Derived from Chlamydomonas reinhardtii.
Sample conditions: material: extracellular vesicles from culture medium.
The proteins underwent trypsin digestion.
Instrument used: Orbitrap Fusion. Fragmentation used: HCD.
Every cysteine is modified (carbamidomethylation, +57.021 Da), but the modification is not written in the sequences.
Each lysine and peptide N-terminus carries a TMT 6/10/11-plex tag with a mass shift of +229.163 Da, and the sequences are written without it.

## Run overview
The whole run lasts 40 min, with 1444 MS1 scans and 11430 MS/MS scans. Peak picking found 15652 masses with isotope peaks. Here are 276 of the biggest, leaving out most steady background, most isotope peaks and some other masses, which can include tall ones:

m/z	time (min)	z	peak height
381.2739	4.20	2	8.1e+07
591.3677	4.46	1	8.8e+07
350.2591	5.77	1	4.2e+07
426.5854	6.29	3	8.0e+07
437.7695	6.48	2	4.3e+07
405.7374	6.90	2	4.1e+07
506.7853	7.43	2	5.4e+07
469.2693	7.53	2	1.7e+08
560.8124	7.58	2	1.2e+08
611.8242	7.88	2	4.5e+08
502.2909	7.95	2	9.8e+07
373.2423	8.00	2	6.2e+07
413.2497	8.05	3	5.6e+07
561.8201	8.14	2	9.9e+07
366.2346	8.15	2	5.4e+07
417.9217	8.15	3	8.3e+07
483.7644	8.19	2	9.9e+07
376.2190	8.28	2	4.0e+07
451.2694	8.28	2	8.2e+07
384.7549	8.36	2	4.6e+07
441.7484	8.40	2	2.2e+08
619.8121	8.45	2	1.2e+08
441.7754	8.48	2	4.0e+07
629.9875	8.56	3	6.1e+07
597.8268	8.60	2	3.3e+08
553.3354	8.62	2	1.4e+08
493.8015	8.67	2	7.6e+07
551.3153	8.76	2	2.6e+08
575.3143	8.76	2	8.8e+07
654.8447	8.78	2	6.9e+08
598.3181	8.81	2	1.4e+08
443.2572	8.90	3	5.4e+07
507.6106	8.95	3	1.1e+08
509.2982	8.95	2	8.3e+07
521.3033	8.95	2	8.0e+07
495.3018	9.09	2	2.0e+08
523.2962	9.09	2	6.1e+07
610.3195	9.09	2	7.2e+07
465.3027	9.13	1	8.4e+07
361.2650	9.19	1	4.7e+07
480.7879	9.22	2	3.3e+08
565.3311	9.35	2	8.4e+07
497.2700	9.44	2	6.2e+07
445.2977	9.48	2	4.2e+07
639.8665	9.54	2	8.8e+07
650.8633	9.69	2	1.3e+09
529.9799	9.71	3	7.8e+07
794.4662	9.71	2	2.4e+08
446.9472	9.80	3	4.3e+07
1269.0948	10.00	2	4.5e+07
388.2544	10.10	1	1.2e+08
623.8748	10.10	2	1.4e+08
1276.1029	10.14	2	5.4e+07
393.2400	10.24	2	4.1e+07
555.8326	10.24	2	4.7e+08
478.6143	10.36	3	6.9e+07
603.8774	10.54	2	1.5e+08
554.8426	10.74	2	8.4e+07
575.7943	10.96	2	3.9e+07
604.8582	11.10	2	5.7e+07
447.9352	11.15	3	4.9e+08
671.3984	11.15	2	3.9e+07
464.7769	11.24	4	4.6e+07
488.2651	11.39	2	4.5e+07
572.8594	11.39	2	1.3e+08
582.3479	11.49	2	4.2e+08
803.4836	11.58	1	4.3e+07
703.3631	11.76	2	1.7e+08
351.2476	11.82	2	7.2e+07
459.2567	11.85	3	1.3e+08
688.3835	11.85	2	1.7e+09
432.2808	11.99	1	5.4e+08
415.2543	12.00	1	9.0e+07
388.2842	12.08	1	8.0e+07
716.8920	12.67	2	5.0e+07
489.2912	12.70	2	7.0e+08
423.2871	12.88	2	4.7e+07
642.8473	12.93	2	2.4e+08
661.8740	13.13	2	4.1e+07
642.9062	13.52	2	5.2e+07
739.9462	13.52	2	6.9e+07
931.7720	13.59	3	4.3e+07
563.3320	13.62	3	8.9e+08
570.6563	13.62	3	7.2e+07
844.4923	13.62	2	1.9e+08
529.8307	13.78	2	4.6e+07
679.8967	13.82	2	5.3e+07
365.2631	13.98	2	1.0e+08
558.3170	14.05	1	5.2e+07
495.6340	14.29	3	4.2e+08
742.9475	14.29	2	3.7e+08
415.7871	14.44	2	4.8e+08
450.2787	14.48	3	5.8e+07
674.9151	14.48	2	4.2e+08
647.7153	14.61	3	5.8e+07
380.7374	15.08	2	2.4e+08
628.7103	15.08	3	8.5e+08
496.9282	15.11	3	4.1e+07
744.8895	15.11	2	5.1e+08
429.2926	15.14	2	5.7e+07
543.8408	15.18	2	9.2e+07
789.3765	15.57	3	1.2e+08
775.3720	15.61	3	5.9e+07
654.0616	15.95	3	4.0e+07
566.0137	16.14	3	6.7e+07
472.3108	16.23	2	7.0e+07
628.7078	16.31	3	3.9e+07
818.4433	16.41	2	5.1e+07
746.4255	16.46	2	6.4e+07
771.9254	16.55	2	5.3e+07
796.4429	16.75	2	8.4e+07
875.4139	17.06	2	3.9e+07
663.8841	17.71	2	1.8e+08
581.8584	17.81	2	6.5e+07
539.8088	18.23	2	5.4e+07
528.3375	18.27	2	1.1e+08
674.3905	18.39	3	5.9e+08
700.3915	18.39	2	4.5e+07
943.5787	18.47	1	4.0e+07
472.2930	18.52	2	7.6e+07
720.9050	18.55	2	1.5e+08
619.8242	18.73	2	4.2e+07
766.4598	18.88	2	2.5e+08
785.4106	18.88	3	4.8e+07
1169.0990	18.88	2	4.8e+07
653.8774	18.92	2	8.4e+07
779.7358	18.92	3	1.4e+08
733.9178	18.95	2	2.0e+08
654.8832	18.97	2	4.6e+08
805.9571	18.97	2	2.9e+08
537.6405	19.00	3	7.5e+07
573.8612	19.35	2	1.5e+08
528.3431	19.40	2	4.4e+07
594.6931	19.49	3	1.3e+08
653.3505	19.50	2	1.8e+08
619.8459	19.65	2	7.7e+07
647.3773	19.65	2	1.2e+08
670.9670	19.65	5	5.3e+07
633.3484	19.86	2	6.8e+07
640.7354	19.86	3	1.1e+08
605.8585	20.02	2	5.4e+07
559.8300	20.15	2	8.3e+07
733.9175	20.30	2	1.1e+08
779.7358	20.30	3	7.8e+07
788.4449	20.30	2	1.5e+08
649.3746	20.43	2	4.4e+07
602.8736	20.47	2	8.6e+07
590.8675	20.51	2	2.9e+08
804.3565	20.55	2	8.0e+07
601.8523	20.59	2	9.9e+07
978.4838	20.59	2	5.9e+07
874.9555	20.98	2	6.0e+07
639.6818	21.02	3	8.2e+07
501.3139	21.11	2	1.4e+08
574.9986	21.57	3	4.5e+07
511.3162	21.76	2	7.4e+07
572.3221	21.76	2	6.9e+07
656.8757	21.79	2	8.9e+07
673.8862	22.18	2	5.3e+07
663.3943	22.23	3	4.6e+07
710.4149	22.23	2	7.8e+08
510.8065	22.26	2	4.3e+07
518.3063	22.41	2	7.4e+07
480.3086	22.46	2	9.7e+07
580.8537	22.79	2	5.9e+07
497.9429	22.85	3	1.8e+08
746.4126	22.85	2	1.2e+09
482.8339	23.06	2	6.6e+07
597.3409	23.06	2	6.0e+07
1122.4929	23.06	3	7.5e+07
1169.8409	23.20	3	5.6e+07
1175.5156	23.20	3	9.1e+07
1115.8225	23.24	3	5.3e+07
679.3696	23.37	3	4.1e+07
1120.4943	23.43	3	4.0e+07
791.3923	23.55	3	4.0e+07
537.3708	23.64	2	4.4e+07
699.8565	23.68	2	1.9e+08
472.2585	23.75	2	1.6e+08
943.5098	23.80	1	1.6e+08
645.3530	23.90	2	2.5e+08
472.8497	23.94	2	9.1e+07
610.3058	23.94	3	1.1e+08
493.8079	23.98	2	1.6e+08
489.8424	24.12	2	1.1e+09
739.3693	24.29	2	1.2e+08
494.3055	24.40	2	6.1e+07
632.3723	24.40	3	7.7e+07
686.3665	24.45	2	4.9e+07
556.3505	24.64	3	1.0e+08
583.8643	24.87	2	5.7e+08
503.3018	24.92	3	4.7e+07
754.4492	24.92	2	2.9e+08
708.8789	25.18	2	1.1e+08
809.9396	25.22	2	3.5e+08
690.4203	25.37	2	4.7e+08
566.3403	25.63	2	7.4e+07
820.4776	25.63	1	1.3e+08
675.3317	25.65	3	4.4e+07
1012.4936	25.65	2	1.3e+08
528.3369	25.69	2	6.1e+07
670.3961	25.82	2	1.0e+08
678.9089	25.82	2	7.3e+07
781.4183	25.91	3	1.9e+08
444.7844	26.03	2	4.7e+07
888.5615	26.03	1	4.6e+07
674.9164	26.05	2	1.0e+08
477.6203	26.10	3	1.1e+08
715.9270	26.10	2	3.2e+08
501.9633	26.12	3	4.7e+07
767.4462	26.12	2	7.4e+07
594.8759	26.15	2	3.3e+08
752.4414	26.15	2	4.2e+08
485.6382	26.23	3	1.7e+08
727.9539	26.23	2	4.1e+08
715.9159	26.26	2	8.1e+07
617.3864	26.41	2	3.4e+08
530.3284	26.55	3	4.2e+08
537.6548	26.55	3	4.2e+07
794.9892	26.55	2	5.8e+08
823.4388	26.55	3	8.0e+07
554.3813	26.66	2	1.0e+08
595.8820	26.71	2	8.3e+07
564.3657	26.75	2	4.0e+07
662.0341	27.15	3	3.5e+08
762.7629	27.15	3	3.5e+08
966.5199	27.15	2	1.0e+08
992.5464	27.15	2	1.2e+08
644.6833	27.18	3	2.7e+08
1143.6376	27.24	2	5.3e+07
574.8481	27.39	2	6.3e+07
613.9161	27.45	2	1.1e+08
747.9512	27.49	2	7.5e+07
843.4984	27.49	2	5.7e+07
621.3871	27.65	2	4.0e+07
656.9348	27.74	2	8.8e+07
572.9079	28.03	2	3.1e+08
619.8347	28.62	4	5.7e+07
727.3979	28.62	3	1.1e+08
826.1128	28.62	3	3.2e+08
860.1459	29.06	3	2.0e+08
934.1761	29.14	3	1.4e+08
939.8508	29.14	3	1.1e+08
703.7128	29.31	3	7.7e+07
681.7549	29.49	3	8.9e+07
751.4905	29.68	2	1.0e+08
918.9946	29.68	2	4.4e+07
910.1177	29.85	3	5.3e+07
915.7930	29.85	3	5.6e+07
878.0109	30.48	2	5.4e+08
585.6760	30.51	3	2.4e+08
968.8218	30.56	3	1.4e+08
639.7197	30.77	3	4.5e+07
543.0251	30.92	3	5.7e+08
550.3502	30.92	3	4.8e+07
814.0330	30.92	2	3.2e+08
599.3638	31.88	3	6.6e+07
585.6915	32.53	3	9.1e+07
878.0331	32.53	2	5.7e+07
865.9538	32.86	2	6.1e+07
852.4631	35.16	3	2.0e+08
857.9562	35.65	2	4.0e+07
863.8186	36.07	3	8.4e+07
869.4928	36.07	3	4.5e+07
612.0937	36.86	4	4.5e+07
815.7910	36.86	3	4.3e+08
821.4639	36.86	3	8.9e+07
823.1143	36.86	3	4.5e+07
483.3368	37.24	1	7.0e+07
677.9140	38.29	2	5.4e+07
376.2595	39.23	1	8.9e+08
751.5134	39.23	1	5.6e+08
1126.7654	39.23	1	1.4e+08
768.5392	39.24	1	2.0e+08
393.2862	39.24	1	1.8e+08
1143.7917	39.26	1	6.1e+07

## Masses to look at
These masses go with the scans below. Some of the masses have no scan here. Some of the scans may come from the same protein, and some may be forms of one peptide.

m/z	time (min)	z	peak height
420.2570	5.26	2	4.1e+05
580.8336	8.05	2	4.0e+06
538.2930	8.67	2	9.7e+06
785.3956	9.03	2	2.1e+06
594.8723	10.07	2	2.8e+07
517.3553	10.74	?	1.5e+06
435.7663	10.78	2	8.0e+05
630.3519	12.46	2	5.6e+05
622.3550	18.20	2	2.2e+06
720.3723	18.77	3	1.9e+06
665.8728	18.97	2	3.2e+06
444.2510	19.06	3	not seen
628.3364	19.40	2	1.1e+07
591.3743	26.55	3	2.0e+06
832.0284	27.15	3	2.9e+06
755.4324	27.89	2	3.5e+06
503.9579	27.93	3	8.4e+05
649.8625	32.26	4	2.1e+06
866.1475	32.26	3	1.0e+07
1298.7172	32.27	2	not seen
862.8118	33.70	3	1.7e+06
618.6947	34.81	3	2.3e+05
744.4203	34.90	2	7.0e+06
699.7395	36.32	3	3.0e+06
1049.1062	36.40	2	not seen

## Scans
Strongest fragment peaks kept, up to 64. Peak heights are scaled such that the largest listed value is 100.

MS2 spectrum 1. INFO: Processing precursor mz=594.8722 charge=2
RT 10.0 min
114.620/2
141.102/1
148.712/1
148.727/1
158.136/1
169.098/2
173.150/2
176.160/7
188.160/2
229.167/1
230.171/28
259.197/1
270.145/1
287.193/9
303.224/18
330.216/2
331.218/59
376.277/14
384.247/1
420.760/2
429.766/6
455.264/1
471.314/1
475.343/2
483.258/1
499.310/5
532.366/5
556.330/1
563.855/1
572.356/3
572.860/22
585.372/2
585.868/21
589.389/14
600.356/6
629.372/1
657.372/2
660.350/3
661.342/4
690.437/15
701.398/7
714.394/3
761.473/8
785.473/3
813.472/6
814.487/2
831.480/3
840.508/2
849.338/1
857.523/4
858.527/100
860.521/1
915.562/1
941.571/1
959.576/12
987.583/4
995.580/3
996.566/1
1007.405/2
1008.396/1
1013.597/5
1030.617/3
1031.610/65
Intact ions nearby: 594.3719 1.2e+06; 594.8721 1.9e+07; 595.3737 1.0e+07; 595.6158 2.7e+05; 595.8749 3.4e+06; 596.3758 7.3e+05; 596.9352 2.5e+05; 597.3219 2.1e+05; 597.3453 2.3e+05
Peak labels:
376.277 y1
475.343 y2
532.366 y3
589.389 y4
690.437 y5
761.473 y6
858.527 y7
429.766 y7++
331.218 b1
499.310 b3
600.356 b4
657.372 b5
714.394 b6
813.472 b7
572.356 y4-NH3
840.508 y7-H2O
420.760 y7-H2O++
303.224 a1
471.314 a3
785.473 a7
585.868 precursor-H2O++
141.102 PA-CO internal
169.098 PA internal
270.145 PAT internal
483.258 PATGGV internal
230.171 tag ion
Match: TPATGGVK
Confidence in the match: firm
From: Histone H3 type 3 (ch3-IV, P50564) (or a close relative)

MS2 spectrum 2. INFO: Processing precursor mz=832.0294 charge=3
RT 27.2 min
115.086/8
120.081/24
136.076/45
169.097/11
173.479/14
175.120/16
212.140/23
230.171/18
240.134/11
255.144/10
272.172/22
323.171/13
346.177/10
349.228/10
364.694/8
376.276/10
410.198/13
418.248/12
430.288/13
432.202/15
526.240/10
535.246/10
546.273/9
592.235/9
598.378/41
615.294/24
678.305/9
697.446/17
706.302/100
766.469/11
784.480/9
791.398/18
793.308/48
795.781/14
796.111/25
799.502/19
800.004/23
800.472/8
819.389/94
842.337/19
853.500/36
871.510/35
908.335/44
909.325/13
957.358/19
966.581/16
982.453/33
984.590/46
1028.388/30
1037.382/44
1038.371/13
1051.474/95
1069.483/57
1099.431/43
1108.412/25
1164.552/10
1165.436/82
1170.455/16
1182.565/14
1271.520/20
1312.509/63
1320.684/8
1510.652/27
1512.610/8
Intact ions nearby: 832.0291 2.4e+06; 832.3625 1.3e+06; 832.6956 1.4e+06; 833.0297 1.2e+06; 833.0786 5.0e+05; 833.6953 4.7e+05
Peak labels:
175.120 y1
272.172 y2
432.202 y3
592.235 y4
793.308 y6
908.335 y7
1037.382 y8
1108.412 y9
1165.436 y10
1312.509 y11
1512.610 y13
546.273 b4
706.302 b5
819.389 b6
982.453 b7
1069.483 b8
1182.565 b9
255.144 y2-NH3
1051.474 b8-H2O
1164.552 b9-H2O
678.305 a5
791.398 a6
120.081 Imm-F
136.076 Imm-Y
230.171 tag ion
Match: GDSGCLYSIFGAEDSNCCPR
Confidence in the match: firm
From: Pherophorin domain-containing protein (CHLRE_12g546800v5, A0A2K3D6G6)

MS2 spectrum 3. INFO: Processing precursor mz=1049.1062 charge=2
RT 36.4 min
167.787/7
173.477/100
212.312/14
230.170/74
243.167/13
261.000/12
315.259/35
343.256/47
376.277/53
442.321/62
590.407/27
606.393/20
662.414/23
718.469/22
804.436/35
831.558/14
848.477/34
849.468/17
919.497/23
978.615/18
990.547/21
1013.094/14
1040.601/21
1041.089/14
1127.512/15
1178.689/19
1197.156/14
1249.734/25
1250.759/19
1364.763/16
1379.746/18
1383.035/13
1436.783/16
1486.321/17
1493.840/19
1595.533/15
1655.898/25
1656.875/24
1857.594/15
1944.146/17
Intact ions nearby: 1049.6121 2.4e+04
Peak labels:
376.277 y1
590.407 y3
718.469 y4
831.558 y5
978.615 y6
1178.689 y8
1249.734 y9
1364.763 y10
1655.898 y13
343.256 b1
442.321 b2
662.414 b4
848.477 b6
919.497 b7
990.547 b8
1379.746 b11
315.259 a1
1040.601 precursor-NH3++
230.170 tag ion
Match: IVYGADAAEFLQTLK
Confidence in the match: firm
From: Dihydrolipoamide acetyltransferase component of pyruvate dehydrogenase complex (CHLRE_03g158900v5, A0A2K3DW88)

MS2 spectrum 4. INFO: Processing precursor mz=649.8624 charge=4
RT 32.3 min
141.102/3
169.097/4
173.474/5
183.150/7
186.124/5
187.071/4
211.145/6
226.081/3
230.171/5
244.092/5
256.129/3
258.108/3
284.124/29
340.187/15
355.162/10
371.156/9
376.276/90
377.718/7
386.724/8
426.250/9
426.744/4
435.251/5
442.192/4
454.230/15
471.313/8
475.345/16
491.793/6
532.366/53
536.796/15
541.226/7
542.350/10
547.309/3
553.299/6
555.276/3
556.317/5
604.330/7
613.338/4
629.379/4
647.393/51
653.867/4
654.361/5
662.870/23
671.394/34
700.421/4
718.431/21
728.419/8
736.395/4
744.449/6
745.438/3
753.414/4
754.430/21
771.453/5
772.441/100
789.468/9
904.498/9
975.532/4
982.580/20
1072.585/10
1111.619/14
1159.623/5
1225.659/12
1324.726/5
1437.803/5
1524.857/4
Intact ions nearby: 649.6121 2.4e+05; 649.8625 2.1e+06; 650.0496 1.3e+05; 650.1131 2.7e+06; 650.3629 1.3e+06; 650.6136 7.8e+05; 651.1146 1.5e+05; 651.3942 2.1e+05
Peak labels:
376.276 y1
475.345 y2
532.366 y3
647.393 y4
718.431 y5
789.468 y6
904.498 y7
975.532 y8
1072.585 y9
536.796 y9++
1159.623 y10
471.313 b2
542.350 b3
671.394 b4
772.441 b5
982.580 b7
1111.619 b8
1225.659 b9
1324.726 b10
1524.857 b12
629.379 y4-H2O
700.421 y5-H2O
771.453 y6-H2O
386.724 y6-NH3++
654.361 b4-NH3
754.430 b5-H2O
744.449 a5
141.102 PA-CO internal
169.097 PA internal
183.150 PL-CO internal
187.071 AD internal
211.145 PL internal
226.081 EN-H2O internal
244.092 EN internal
256.129 SPA internal
258.108 ADA internal
284.124 PAD internal
340.187 PLE internal
355.162 PADA internal
371.156 SPAD internal
454.230 PLEN internal
541.226 PADAAD internal
553.299 PLENV internal
230.171 tag ion
Match: LQAETPLENVLSPADAADGVK
Confidence in the match: firm
From: Pherophorin domain-containing protein (CHLRE_12g546800v5, A0A2K3D6G6)

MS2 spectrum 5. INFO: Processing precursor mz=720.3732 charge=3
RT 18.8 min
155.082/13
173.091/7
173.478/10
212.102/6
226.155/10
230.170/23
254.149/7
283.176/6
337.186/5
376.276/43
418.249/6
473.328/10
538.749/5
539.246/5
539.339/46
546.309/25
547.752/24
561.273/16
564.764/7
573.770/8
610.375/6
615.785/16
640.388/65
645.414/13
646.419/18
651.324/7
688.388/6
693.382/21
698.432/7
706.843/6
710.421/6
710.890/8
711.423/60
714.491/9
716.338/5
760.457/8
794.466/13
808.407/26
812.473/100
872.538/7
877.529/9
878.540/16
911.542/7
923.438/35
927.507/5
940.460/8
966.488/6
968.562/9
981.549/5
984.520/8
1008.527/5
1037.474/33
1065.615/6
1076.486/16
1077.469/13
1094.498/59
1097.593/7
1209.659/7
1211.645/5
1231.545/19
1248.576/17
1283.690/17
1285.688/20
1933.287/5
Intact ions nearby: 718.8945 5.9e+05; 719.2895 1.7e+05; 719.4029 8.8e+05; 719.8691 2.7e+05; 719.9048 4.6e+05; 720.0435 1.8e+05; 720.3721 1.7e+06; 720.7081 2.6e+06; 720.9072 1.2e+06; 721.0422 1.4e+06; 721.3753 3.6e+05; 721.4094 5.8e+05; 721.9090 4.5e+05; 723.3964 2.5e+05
Peak labels:
376.276 y1
539.339 y2
640.388 y3
711.423 y4
812.473 y5
911.542 y6
968.562 y7
1065.615 y8
418.249 b2
546.309 b3
693.382 b4
808.407 b5
923.438 b6
1037.474 b7
1094.498 b8
1248.576 b10
794.466 y5-H2O
1076.486 b8-H2O
1077.469 b8-NH3
1231.545 b10-NH3
155.082 GP internal
173.091 TA internal
212.102 GPG internal
254.149 PGV internal
230.170 tag ion
Match: STQFDDNGPGVTATYK
Confidence in the match: firm
From: Pherophorin domain-containing protein (CHLRE_12g546800v5, A0A2K3D6G6)

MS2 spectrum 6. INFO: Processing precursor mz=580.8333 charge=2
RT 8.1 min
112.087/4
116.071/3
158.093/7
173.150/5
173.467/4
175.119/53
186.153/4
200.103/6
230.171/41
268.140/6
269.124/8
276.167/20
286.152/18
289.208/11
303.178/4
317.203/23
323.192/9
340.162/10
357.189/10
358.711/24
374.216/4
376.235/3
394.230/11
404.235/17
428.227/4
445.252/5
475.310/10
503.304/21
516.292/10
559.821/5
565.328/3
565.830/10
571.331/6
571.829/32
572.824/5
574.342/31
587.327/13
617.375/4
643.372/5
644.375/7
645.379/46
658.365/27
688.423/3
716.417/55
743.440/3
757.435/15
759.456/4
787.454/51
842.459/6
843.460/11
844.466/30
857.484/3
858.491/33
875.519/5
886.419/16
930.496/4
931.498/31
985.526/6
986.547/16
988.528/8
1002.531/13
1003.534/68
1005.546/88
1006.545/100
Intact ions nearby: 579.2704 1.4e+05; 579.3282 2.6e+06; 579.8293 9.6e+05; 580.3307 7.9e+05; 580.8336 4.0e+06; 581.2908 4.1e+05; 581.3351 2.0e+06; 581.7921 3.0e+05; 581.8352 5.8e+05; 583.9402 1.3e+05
Peak labels:
175.119 y1
303.178 y2
374.216 y3
445.252 y4
516.292 y5
587.327 y6
658.365 y7
757.435 y8
844.466 y9
317.203 b1
404.235 b2
503.304 b3
574.342 b4
645.379 b5
716.417 b6
787.454 b7
858.491 b8
986.547 b9
158.093 y1-NH3
286.152 y2-NH3
357.189 y3-NH3
428.227 y4-NH3
289.208 a1
475.310 a3
688.423 a6
759.456 a7
571.829 precursor-H2O++
200.103 AQ internal
112.087 Imm-R-NH3
230.171 tag ion
Match: SSVAAAAAQR
Confidence in the match: firm
From: E1 ubiquitin-activating enzyme (CHLRE_09g386400v5, A8J1C1)

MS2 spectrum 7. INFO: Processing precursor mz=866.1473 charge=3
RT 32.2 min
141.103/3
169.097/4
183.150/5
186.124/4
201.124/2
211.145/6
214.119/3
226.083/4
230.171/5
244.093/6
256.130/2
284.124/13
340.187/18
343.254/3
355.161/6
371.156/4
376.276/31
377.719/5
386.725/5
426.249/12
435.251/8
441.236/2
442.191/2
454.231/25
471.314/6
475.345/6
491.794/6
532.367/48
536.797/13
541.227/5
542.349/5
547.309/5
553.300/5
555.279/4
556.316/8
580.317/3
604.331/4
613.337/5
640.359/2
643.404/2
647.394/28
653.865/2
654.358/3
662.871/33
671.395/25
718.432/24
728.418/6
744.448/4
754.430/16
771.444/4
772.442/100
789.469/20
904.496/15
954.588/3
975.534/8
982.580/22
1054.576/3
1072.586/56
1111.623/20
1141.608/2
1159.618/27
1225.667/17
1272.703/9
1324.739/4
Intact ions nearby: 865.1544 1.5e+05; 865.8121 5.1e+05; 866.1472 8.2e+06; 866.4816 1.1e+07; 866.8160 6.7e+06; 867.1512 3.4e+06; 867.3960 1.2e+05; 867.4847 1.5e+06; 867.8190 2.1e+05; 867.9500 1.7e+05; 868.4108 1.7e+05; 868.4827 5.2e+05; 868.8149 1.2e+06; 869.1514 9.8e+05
The same neutral mass as scan 4, at another charge and at about the same time. The peaks in common include scan 4's y4, y5, y6, y7, y8, y9, y9++ and y10.
Peak labels:
376.276 y1
475.345 y2
532.367 y3
647.394 y4
718.432 y5
789.469 y6
904.496 y7
975.534 y8
1072.586 y9
536.797 y9++
1159.618 y10
580.317 y10++
1272.703 y11
343.254 b1
471.314 b2
542.349 b3
671.395 b4
772.442 b5
982.580 b7
1111.623 b8
1225.667 b9
1324.739 b10
386.725 y6-NH3++
1054.576 y9-H2O
1141.608 y10-H2O
754.430 b5-H2O
744.448 a5
954.588 a7
141.103 PA-CO internal
169.097 PA internal
183.150 PL-CO internal
186.124 NV-CO internal
201.124 LS internal
211.145 PL internal
214.119 NV internal
226.083 EN-H2O internal
244.093 EN internal
256.130 SPA internal
284.124 PAD internal
340.187 PLE internal
355.161 PADA internal
371.156 SPAD internal
441.236 ETPL internal
454.231 PLEN internal
541.227 PADAAD internal
553.300 PLENV internal
230.171 tag ion
Match: LQAETPLENVLSPADAADGVK
Confidence in the match: firm
From: Pherophorin domain-containing protein (CHLRE_12g546800v5, A0A2K3D6G6)

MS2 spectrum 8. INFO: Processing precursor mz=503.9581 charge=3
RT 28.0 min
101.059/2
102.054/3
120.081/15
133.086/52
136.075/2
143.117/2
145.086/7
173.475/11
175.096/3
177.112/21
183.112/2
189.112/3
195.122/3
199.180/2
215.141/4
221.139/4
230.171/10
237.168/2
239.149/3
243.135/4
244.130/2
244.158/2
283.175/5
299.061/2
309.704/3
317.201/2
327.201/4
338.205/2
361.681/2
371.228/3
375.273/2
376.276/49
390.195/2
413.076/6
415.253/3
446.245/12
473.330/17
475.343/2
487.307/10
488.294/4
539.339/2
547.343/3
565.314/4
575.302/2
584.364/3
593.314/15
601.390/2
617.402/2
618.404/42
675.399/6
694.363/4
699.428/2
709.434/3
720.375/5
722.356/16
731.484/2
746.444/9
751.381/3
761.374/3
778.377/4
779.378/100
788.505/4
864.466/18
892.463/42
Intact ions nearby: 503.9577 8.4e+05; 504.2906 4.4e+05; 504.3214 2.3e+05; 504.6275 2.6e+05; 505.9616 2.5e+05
Peak labels:
376.276 y1
618.404 y3
309.704 y3++
731.484 y4
788.505 y5
317.201 b1
446.245 b2
593.314 b3
722.356 b4
779.378 b5
892.463 b6
487.307 y2-H2O
488.294 y2-NH3
244.158 y2-H2O++
575.302 b3-H2O
761.374 b5-H2O
565.314 a3
694.363 a4
751.381 a5
864.466 a6
215.141 LE-CO internal
243.135 LE internal
102.054 Imm-E
120.081 Imm-F
230.171 tag ion
Match: SEFEGLLEK
Confidence in the match: firm
From: E1 ubiquitin-activating enzyme (CHLRE_09g386400v5, A8J1C1)

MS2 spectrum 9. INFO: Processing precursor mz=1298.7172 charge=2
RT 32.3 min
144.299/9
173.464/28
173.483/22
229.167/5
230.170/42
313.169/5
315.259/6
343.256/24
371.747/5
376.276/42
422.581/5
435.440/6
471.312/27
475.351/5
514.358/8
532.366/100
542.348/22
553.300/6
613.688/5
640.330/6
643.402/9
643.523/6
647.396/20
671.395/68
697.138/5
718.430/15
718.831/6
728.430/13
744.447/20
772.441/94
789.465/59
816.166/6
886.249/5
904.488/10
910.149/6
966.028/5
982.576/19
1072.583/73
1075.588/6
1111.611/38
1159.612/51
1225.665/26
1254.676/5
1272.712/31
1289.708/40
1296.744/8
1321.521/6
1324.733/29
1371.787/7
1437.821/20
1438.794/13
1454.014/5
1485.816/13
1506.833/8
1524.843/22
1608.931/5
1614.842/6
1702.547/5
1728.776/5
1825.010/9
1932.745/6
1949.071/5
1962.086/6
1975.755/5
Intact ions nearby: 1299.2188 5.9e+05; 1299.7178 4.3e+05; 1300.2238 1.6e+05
The same neutral mass as scan 7, in a different charge state and at about the same time. Recurring here: scan 7's y3, y4, y5, y6, y7, y9, y10 and y11.
Peak labels:
376.276 y1
475.351 y2
532.366 y3
647.396 y4
718.430 y5
789.465 y6
904.488 y7
1072.583 y9
1159.612 y10
1272.712 y11
1371.787 y12
1485.816 y13
1614.842 y14
1825.010 y16
343.256 b1
471.312 b2
542.348 b3
671.395 b4
772.441 b5
982.576 b7
1111.611 b8
1225.665 b9
1324.733 b10
1437.821 b11
1524.843 b12
1254.676 y11-H2O
1506.833 b12-H2O
315.259 a1
514.358 a3
643.402 a4
744.447 a5
1296.744 a10
1289.708 precursor-H2O++
553.300 PLENV internal
230.170 tag ion
Match: LQAETPLENVLSPADAADGVK
Confidence in the match: firm
From: Pherophorin domain-containing protein (CHLRE_12g546800v5, A0A2K3D6G6)

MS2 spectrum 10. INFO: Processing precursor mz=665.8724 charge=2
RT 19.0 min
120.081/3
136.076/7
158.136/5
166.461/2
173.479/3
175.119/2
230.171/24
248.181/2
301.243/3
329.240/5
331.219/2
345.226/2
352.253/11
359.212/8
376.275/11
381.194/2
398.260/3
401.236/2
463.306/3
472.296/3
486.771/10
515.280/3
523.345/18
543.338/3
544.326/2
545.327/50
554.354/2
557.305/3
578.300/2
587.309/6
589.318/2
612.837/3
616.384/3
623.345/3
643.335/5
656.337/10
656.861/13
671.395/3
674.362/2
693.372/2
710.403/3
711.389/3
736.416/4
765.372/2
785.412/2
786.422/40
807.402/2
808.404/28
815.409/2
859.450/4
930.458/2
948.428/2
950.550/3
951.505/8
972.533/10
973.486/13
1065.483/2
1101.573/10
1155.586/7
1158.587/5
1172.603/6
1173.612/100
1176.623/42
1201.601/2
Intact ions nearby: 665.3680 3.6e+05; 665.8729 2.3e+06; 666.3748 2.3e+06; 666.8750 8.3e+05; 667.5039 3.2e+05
Peak labels:
376.275 y1
523.345 y2
859.450 y5
972.533 y6
486.771 y6++
359.212 b1
472.296 b2
543.338 b3
671.395 b4
808.404 b5
643.335 y3-NH3
331.219 a1
656.861 precursor-H2O++
120.081 Imm-F
230.171 tag ion
Match: EIAQDFK plus a sodium ion in place of a proton (+21.982 Da), site not determined
Confidence in the match: good
From: Histone H3 type 3 (ch3-IV, P50564) (or a close relative)

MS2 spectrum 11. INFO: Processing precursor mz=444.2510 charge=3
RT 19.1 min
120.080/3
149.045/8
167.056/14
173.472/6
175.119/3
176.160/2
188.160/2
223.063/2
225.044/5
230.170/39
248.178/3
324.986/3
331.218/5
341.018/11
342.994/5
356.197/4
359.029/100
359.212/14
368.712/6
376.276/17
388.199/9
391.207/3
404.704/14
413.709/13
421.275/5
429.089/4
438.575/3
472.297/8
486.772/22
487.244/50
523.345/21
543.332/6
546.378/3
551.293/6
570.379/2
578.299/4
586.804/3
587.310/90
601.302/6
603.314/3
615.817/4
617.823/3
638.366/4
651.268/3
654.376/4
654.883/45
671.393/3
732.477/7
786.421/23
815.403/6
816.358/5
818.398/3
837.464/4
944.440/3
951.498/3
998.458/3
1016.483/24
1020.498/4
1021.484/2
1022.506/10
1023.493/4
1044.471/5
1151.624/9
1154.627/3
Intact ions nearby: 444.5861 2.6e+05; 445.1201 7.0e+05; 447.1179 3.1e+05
The same neutral mass as scan 10, at another charge and at about the same time. The peaks in common include scan 10's b1, b2, b3, b4, y1, y2 and y6++.
Peak labels:
376.276 y1
523.345 y2
486.772 y6++
359.212 b1
472.297 b2
543.332 b3
671.393 b4
331.218 a1
438.575 precursor-NH3+++
120.080 Imm-F
230.170 tag ion
Match: EIAQDFK + a sodium ion in place of a proton (+21.982 Da) (site open)
Confidence in the match: good
From: Histone H3 type 3 (ch3-IV, P50564) (or a close relative)

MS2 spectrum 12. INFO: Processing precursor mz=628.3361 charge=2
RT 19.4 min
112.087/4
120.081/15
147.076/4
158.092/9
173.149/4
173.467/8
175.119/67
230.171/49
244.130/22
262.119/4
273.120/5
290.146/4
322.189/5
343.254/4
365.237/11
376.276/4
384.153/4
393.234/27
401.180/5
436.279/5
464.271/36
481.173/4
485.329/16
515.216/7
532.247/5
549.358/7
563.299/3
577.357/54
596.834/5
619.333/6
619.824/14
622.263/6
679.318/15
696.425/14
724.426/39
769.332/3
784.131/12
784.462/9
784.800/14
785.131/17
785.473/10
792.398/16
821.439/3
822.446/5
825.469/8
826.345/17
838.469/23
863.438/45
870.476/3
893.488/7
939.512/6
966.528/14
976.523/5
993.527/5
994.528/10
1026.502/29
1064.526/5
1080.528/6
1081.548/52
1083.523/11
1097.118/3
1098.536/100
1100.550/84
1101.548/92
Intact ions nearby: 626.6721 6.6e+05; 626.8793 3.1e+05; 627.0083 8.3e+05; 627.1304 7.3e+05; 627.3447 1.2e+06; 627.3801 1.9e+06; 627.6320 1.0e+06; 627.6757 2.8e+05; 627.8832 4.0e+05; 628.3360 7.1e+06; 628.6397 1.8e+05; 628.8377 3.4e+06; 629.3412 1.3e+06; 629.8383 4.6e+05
Peak labels:
175.119 y1
290.146 y2
532.247 y4
679.318 y5
792.398 y6
863.438 y7
393.234 b1
464.271 b2
577.357 b3
724.426 b4
838.469 b5
966.528 b6
1081.548 b7
158.092 y1-NH3
273.120 y2-NH3
401.180 y3-NH3
515.216 y4-NH3
821.439 b5-NH3
1064.526 b7-NH3
365.237 a1
436.279 a2
549.358 a3
696.425 a4
619.333 precursor-H2O++
619.824 precursor-NH3++
262.119 FN internal
112.087 Imm-R-NH3
120.081 Imm-F
230.171 tag ion
Match: YALFNQDR
Confidence in the match: firm
From: Pherophorin domain-containing protein (CHLRE_11g481600v5, A8J788)

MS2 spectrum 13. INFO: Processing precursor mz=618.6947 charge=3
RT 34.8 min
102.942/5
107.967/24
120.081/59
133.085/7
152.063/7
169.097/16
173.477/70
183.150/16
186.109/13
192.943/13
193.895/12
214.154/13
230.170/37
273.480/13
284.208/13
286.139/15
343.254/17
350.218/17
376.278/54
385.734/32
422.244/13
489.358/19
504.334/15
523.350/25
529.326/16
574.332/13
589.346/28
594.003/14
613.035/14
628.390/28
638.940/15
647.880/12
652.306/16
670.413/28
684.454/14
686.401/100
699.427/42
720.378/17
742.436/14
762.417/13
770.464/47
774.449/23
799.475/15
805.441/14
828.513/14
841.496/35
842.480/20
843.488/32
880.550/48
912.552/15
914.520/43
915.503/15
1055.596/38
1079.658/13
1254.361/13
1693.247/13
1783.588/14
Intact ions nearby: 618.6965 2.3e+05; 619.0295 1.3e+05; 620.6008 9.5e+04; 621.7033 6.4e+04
Peak labels:
589.346 y5
686.401 y6
799.475 y7
914.520 y8
529.326 b3
628.390 b4
699.427 b5
770.464 b6
841.496 b7
1055.596 b9
286.139 AVD internal
120.081 Imm-F
230.170 tag ion
Match: VAEVAAAVDIPAFVPR
Confidence in the match: firm
From: E1 ubiquitin-activating enzyme (CHLRE_09g386400v5, A8J1C1)

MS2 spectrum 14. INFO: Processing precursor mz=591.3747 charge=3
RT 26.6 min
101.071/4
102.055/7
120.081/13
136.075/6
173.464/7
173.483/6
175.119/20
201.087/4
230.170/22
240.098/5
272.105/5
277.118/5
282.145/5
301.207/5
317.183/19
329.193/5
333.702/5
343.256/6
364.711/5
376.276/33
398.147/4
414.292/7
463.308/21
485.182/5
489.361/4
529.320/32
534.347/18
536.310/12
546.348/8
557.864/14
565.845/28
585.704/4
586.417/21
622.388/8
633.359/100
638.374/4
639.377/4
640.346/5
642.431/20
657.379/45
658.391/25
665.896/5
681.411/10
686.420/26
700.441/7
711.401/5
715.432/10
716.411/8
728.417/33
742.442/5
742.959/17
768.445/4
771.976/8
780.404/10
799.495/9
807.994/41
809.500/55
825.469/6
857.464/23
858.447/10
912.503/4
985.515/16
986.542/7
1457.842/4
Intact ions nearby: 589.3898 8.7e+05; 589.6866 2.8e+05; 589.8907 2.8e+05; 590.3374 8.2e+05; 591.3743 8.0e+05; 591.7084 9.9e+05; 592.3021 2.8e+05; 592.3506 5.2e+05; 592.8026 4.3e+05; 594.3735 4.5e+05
Peak labels:
175.119 y1
642.431 y5
557.864 y7++
665.896 y9++
715.432 y10++
343.256 b1
658.391 b4
565.845 b6++
622.388 b7++
686.420 b8++
742.959 b9++
799.495 b10++
657.379 y9-NH3++
585.704 precursor-NH3+++
101.071 Imm-Q
230.170 tag ion
Match: LVTDKDLQLIR
Confidence in the match: firm
From: V-type proton ATPase subunit H (CHLRE_01g027800v5, A8HQ97)

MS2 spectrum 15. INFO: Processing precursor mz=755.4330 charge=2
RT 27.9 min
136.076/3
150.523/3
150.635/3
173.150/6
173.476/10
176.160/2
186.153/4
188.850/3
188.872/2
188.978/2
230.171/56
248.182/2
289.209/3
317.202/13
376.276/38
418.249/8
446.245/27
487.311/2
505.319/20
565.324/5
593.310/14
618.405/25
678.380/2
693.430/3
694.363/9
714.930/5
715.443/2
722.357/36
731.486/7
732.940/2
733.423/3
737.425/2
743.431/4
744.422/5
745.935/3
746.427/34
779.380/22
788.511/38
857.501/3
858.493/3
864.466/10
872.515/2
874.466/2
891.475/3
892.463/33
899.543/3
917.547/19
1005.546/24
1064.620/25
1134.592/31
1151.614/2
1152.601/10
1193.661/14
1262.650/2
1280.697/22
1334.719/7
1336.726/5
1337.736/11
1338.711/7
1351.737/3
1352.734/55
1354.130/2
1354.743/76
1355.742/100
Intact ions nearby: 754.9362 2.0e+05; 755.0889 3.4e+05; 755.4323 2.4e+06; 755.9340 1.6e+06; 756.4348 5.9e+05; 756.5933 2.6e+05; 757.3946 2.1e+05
The same neutral mass as scan 8, at another charge and at about the same time. Recurring here: scan 8's b3, b4, b5, b6, y1, y3, y4 and y5.
Peak labels:
376.276 y1
505.319 y2
618.405 y3
731.486 y4
788.511 y5
917.547 y6
1064.620 y7
1193.661 y8
317.202 b1
446.245 b2
593.310 b3
722.357 b4
779.380 b5
892.463 b6
1005.546 b7
1134.592 b8
487.311 y2-H2O
899.543 y6-H2O
289.209 a1
418.249 a2
565.324 a3
694.363 a4
864.466 a6
746.427 precursor-H2O++
230.171 tag ion
Match: SEFEGLLEK
Confidence in the match: firm
From: E1 ubiquitin-activating enzyme (CHLRE_09g386400v5, A8J1C1)

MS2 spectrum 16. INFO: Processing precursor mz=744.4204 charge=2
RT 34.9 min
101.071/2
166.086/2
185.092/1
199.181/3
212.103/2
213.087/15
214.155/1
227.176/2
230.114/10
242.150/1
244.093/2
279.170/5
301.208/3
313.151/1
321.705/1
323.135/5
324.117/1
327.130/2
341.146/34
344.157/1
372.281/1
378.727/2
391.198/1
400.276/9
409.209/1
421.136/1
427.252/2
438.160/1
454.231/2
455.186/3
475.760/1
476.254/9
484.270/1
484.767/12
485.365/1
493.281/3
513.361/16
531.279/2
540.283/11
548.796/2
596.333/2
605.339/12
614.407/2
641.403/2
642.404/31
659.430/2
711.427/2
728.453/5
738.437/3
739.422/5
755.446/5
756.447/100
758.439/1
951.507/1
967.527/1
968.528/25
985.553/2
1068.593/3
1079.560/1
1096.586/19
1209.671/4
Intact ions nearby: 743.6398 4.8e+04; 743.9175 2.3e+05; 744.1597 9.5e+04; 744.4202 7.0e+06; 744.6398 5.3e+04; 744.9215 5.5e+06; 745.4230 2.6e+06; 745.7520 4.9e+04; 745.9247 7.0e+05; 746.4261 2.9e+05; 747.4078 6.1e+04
Peak labels:
166.086 y1
279.170 y2
301.208 b1
400.276 b2
513.361 b3
642.404 b4
756.447 b5
968.528 b7
1096.586 b8
1209.671 b9
738.437 b5-H2O
739.422 b5-NH3
951.507 b7-NH3
1079.560 b8-NH3
372.281 a2
485.365 a3
614.407 a4
728.453 a5
1068.593 a8
185.092 PD-CO internal
199.181 LL-CO internal
212.103 NP internal
213.087 PD internal
214.155 QL-CO internal
227.176 LL internal
242.150 QL internal
244.093 EN internal
323.135 ENP-H2O internal
327.130 NPD internal
341.146 ENP internal
454.231 IENP internal
455.186 NPDQ internal
101.071 Imm-Q
Match: AVIENPDQLLF
Confidence in the match: firm
From: Dihydrolipoamide acetyltransferase component of pyruvate dehydrogenase complex (CHLRE_03g158900v5, A0A2K3DW88)

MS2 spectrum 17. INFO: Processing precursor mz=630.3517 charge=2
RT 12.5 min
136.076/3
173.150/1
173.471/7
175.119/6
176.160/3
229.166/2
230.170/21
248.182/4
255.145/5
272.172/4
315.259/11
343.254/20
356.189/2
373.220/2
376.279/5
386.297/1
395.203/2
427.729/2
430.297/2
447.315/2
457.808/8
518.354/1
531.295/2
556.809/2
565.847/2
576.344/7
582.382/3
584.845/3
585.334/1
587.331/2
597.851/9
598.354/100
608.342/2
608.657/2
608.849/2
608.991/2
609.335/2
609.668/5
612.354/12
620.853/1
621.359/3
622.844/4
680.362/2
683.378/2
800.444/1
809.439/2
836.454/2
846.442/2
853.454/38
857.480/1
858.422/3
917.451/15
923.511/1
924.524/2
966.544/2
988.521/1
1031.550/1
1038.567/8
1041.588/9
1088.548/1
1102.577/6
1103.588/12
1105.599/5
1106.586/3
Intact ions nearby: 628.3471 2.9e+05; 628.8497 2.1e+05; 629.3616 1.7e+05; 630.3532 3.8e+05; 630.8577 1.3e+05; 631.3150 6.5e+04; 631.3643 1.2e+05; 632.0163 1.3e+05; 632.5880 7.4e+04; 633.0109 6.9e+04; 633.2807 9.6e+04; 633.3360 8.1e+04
Peak labels:
175.119 y1
272.172 y2
373.220 y3
917.451 y9
343.254 b1
582.382 b4
255.145 y2-NH3
356.189 y3-NH3
853.454 y9-CH4SO
315.259 a1
598.354 precursor-CH4SO++
230.170 tag ion
Match: LPAAM[Oxidation]ASTPR
Confidence in the match: firm
From: Peptidase S8/S53 domain-containing protein (CHLRE_16g685250v5, A0A2K3CUS3)

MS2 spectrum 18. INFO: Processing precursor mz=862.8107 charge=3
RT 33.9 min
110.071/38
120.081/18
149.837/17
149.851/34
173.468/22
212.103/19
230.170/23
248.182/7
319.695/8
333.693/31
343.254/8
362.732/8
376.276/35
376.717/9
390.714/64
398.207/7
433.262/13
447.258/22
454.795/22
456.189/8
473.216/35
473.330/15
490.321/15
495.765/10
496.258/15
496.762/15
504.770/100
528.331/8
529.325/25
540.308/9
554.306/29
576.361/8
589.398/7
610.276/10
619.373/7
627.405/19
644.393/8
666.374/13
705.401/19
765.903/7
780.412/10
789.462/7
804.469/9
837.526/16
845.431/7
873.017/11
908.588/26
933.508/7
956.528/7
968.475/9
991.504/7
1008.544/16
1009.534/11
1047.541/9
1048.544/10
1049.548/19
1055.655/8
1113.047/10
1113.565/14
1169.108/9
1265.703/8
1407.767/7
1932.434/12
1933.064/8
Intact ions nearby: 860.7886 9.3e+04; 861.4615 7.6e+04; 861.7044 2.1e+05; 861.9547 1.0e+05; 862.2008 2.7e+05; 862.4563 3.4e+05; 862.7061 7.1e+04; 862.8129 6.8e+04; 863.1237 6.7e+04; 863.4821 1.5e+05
Peak labels:
376.276 y1
576.361 y3
705.401 y4
804.469 y5
933.508 y6
1047.541 y7
627.405 b5
837.526 b7
908.588 b8
1055.655 b9
120.081 Imm-F
230.170 tag ion
1048.544 y7 isotope
Match: AVVGAPIAFVAENANEVEEAK
Confidence in the match: firm
From: Dihydrolipoamide acetyltransferase component of pyruvate dehydrogenase complex (CHLRE_03g158900v5, A0A2K3DW88)

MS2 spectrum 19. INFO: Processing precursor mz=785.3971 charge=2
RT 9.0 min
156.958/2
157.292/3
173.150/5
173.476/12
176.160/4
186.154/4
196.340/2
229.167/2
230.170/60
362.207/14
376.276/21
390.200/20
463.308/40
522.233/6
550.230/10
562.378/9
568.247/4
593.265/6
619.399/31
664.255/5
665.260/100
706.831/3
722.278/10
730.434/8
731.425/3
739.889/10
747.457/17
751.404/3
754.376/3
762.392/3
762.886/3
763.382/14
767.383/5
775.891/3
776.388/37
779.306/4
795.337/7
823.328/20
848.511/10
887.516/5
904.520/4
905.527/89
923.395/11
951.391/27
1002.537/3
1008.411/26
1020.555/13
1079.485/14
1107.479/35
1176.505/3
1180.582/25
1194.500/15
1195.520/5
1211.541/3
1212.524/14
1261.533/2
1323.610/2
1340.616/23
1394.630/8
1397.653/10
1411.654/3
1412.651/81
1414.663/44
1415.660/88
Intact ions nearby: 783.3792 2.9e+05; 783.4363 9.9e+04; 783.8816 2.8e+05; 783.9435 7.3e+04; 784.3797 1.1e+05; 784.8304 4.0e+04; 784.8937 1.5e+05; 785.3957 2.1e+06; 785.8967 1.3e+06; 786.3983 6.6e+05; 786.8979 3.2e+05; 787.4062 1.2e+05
Peak labels:
376.276 y1
463.308 y2
562.378 y3
619.399 y4
747.457 y5
848.511 y6
905.527 y7
1020.555 y8
1180.582 y9
390.200 b1
550.230 b2
665.260 b3
722.278 b4
823.328 b5
951.391 b6
1008.411 b7
1107.479 b8
1194.500 b9
730.434 y5-NH3
887.516 y7-H2O
1002.537 y8-H2O
1176.505 b9-H2O
362.207 a1
522.233 a2
795.337 a5
923.395 a6
1079.485 a8
776.388 precursor-H2O++
230.170 tag ion
Match: CCDGTQGVSK
Confidence in the match: good
From: Pherophorin domain-containing protein (CHLRE_11g481600v5, A8J788)

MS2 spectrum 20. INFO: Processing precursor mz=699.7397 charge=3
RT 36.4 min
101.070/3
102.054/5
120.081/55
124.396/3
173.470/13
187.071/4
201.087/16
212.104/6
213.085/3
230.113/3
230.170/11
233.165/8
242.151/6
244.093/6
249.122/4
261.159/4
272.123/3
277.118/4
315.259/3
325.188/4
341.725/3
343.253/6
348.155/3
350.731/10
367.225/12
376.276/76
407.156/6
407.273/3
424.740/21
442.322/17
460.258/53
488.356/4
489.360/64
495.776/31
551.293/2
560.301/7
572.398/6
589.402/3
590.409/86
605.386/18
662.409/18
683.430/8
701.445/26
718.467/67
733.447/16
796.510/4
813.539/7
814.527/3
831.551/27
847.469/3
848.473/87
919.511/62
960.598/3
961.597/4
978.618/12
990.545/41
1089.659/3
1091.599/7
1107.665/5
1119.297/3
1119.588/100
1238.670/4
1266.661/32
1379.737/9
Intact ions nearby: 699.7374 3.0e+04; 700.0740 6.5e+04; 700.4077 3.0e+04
The same neutral mass as scan 3, in a different charge state and at about the same time. Shared peaks include that scan's b7, b8, b11, y1, y3, y4, y5 and y6.
Peak labels:
376.276 y1
489.360 y2
590.409 y3
718.467 y4
831.551 y5
978.618 y6
1107.665 y7
343.253 b1
442.322 b2
605.386 b3
662.409 b4
733.447 b5
848.473 b6
919.511 b7
990.545 b8
1119.588 b9
1266.661 b10
1379.737 b11
572.398 y3-H2O
701.445 y4-NH3
350.731 y4-H2O++
813.539 y5-H2O
814.527 y5-NH3
407.273 y5-H2O++
961.597 y6-NH3
1089.659 y7-H2O
315.259 a1
1091.599 a9
1238.670 a10
187.071 AD internal
201.087 AE internal
212.104 QT-H2O internal
230.113 QT internal
233.165 FL-CO internal
242.151 LQ internal
244.093 GAD internal
249.122 EF-CO internal
261.159 FL internal
272.123 AAE internal
277.118 EF internal
348.155 AEF internal
407.156 YGAD internal
101.070 Imm-Q
102.054 Imm-E
120.081 Imm-F
230.170 tag ion
Match: IVYGADAAEFLQTLK
Confidence in the match: firm
From: Dihydrolipoamide acetyltransferase component of pyruvate dehydrogenase complex (CHLRE_03g158900v5, A0A2K3DW88)

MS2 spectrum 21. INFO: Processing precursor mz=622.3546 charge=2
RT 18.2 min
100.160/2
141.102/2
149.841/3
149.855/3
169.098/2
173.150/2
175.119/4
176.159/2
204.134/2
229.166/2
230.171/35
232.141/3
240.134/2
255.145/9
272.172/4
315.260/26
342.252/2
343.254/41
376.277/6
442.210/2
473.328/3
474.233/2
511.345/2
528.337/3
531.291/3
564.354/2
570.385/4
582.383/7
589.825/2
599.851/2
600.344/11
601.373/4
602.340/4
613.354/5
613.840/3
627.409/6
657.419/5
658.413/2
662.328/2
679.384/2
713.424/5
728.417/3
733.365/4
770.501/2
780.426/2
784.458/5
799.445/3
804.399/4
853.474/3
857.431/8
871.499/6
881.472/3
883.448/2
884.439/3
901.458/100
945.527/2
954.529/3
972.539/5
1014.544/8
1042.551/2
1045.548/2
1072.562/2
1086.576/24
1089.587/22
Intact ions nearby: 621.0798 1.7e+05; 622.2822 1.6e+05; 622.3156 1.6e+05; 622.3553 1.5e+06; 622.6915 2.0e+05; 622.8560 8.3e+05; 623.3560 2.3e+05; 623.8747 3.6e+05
Relative to scan 17, this peptide measures about 15.99 Da lighter. Recurring here: that scan's b1, b4, y1 and y2. Shifted by that mass: that scan's y9 to 901.458.
Peak labels:
175.119 y1
272.172 y2
531.291 y5
662.328 y6
733.365 y7
804.399 y8
901.458 y9
343.254 b1
511.345 b3
582.383 b4
713.424 b5
784.458 b6
871.499 b7
972.539 b8
255.145 y2-NH3
883.448 y9-H2O
884.439 y9-NH3
853.474 b7-H2O
954.529 b8-H2O
315.260 a1
613.354 precursor-H2O++
613.840 precursor-NH3++
141.102 PA-CO internal
169.098 PA internal
240.134 PAA internal
442.210 PAAMA internal
230.171 tag ion
Match: LPAAMASTPR
Confidence in the match: firm
From: Peptidase S8/S53 domain-containing protein (CHLRE_16g685250v5, A0A2K3CUS3)

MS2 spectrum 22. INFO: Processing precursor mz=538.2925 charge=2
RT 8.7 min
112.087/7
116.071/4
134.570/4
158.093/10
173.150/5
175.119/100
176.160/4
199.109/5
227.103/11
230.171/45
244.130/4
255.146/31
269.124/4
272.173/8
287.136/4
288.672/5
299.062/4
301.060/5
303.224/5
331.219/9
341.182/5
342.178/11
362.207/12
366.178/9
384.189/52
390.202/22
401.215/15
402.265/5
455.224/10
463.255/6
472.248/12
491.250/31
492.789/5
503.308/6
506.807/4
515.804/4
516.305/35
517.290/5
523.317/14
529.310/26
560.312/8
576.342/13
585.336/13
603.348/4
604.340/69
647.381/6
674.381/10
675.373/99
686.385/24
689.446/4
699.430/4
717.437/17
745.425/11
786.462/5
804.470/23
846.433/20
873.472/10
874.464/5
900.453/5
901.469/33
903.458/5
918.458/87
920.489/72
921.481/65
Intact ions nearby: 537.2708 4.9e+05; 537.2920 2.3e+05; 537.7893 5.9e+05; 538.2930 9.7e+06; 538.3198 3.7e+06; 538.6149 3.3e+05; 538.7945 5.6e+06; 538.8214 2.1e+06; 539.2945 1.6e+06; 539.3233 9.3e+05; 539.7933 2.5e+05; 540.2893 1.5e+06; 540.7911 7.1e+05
Peak labels:
175.119 y1
401.215 y3
472.248 y4
585.336 y5
686.385 y6
390.202 b1
491.250 b2
604.340 b3
675.373 b4
901.469 b6
158.093 y1-NH3
287.136 y2-NH3
384.189 y3-NH3
455.224 y4-NH3
362.207 a1
463.255 a2
576.342 a3
647.381 a4
873.472 a6
199.109 PE-CO internal
227.103 PE internal
112.087 Imm-R-NH3
230.171 tag ion
Match: CTIAPER
Confidence in the match: firm
From: Pherophorin domain-containing protein (CHLRE_12g546800v5, A0A2K3D6G6)

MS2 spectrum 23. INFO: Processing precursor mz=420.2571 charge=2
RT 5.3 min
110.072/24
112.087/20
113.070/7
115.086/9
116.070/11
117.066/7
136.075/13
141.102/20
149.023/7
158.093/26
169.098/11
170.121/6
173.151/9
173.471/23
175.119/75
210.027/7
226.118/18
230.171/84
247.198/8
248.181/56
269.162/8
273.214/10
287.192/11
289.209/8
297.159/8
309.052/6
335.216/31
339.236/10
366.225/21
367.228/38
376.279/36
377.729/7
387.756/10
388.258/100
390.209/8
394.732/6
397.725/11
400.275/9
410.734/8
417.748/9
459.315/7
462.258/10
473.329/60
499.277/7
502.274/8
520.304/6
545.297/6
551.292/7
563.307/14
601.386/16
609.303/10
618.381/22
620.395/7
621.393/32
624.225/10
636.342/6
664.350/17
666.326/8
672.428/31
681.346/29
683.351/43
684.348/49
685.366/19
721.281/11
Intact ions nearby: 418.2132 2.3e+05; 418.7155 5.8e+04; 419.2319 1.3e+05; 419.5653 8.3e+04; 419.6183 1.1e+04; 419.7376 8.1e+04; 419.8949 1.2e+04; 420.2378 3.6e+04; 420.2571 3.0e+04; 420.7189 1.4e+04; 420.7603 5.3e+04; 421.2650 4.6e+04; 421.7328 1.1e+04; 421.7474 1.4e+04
Peak labels: nothing assigned
Match: no confident match

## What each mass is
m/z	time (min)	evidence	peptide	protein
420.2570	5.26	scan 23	not assigned	-
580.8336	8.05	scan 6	SSVAAAAAQR	E1 ubiquitin-activating enzyme (A8J1C1)
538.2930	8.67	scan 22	CTIAPER	Pherophorin domain-containing protein (A0A2K3D6G6)
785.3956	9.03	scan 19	CCDGTQGVSK	Pherophorin domain-containing protein (A8J788)
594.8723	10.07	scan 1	TPATGGVK	ch3-IV (or a close relative)
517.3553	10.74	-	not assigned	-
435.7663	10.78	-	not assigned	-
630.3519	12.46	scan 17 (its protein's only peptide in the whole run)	LPAAM[Oxidation]ASTPR	Peptidase S8/S53 domain-containing protein (A0A2K3CUS3) (rests on one peptide)
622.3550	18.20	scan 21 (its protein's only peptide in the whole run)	LPAAMASTPR	Peptidase S8/S53 domain-containing protein (A0A2K3CUS3) (rests on one peptide)
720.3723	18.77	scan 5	STQFDDNGPGVTATYK	Pherophorin domain-containing protein (A0A2K3D6G6)
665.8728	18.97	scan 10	EIAQDFK, carrying a sodium ion in place of a proton (+21.982 Da) at an undetermined site	ch3-IV (or a close relative)
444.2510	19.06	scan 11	EIAQDFK plus a sodium ion in place of a proton (+21.982 Da), site not determined	ch3-IV (or a close relative)
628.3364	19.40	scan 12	YALFNQDR	Pherophorin domain-containing protein (A8J788)
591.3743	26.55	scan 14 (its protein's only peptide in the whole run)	LVTDKDLQLIR	V-type proton ATPase subunit H (A8HQ97) (rests on one peptide)
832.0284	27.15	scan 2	GDSGCLYSIFGAEDSNCCPR	Pherophorin domain-containing protein (A0A2K3D6G6)
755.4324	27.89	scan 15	SEFEGLLEK	E1 ubiquitin-activating enzyme (A8J1C1)
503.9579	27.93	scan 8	SEFEGLLEK	E1 ubiquitin-activating enzyme (A8J1C1)
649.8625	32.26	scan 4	LQAETPLENVLSPADAADGVK	Pherophorin domain-containing protein (A0A2K3D6G6)
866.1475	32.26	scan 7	LQAETPLENVLSPADAADGVK	Pherophorin domain-containing protein (A0A2K3D6G6)
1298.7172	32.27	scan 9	LQAETPLENVLSPADAADGVK	Pherophorin domain-containing protein (A0A2K3D6G6)
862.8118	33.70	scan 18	AVVGAPIAFVAENANEVEEAK	Dihydrolipoamide acetyltransferase component of pyruvate dehydrogenase complex (A0A2K3DW88)
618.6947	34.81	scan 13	VAEVAAAVDIPAFVPR	E1 ubiquitin-activating enzyme (A8J1C1)
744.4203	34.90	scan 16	AVIENPDQLLF	Dihydrolipoamide acetyltransferase component of pyruvate dehydrogenase complex (A0A2K3DW88)
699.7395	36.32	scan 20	IVYGADAAEFLQTLK	Dihydrolipoamide acetyltransferase component of pyruvate dehydrogenase complex (A0A2K3DW88)
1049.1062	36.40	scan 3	IVYGADAAEFLQTLK	Dihydrolipoamide acetyltransferase component of pyruvate dehydrogenase complex (A0A2K3DW88)

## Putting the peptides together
- Scans 1, 10 and 11: 2 peptides of Histone H3 type 3 (ch3-IV, P50564). These scans cover residues 29-36 and 73-79 of its 135 residues. Each could also come from a close relative.
- Scans 2, 4, 5, 7, 9 and 22: 4 peptides of Pherophorin domain-containing protein (CHLRE_12g546800v5, A0A2K3D6G6). These scans cover residues 28-43, 142-169 and 704-723 of its 733 residues.
- Scans 3, 16, 18 and 20: 3 peptides of Dihydrolipoamide acetyltransferase component of pyruvate dehydrogenase complex (CHLRE_03g158900v5, A0A2K3DW88). These scans cover residues 99-119 and 469-494 of its 494 residues.
- Scans 6, 8, 13 and 15: 3 peptides of E1 ubiquitin-activating enzyme (CHLRE_09g386400v5, A8J1C1). These scans cover residues 529-538, 650-658 and 791-806 of its 1061 residues.
- Scans 12 and 19: 2 peptides of Pherophorin domain-containing protein (CHLRE_11g481600v5, A8J788). These scans cover residues 114-123 and 200-207 of its 433 residues.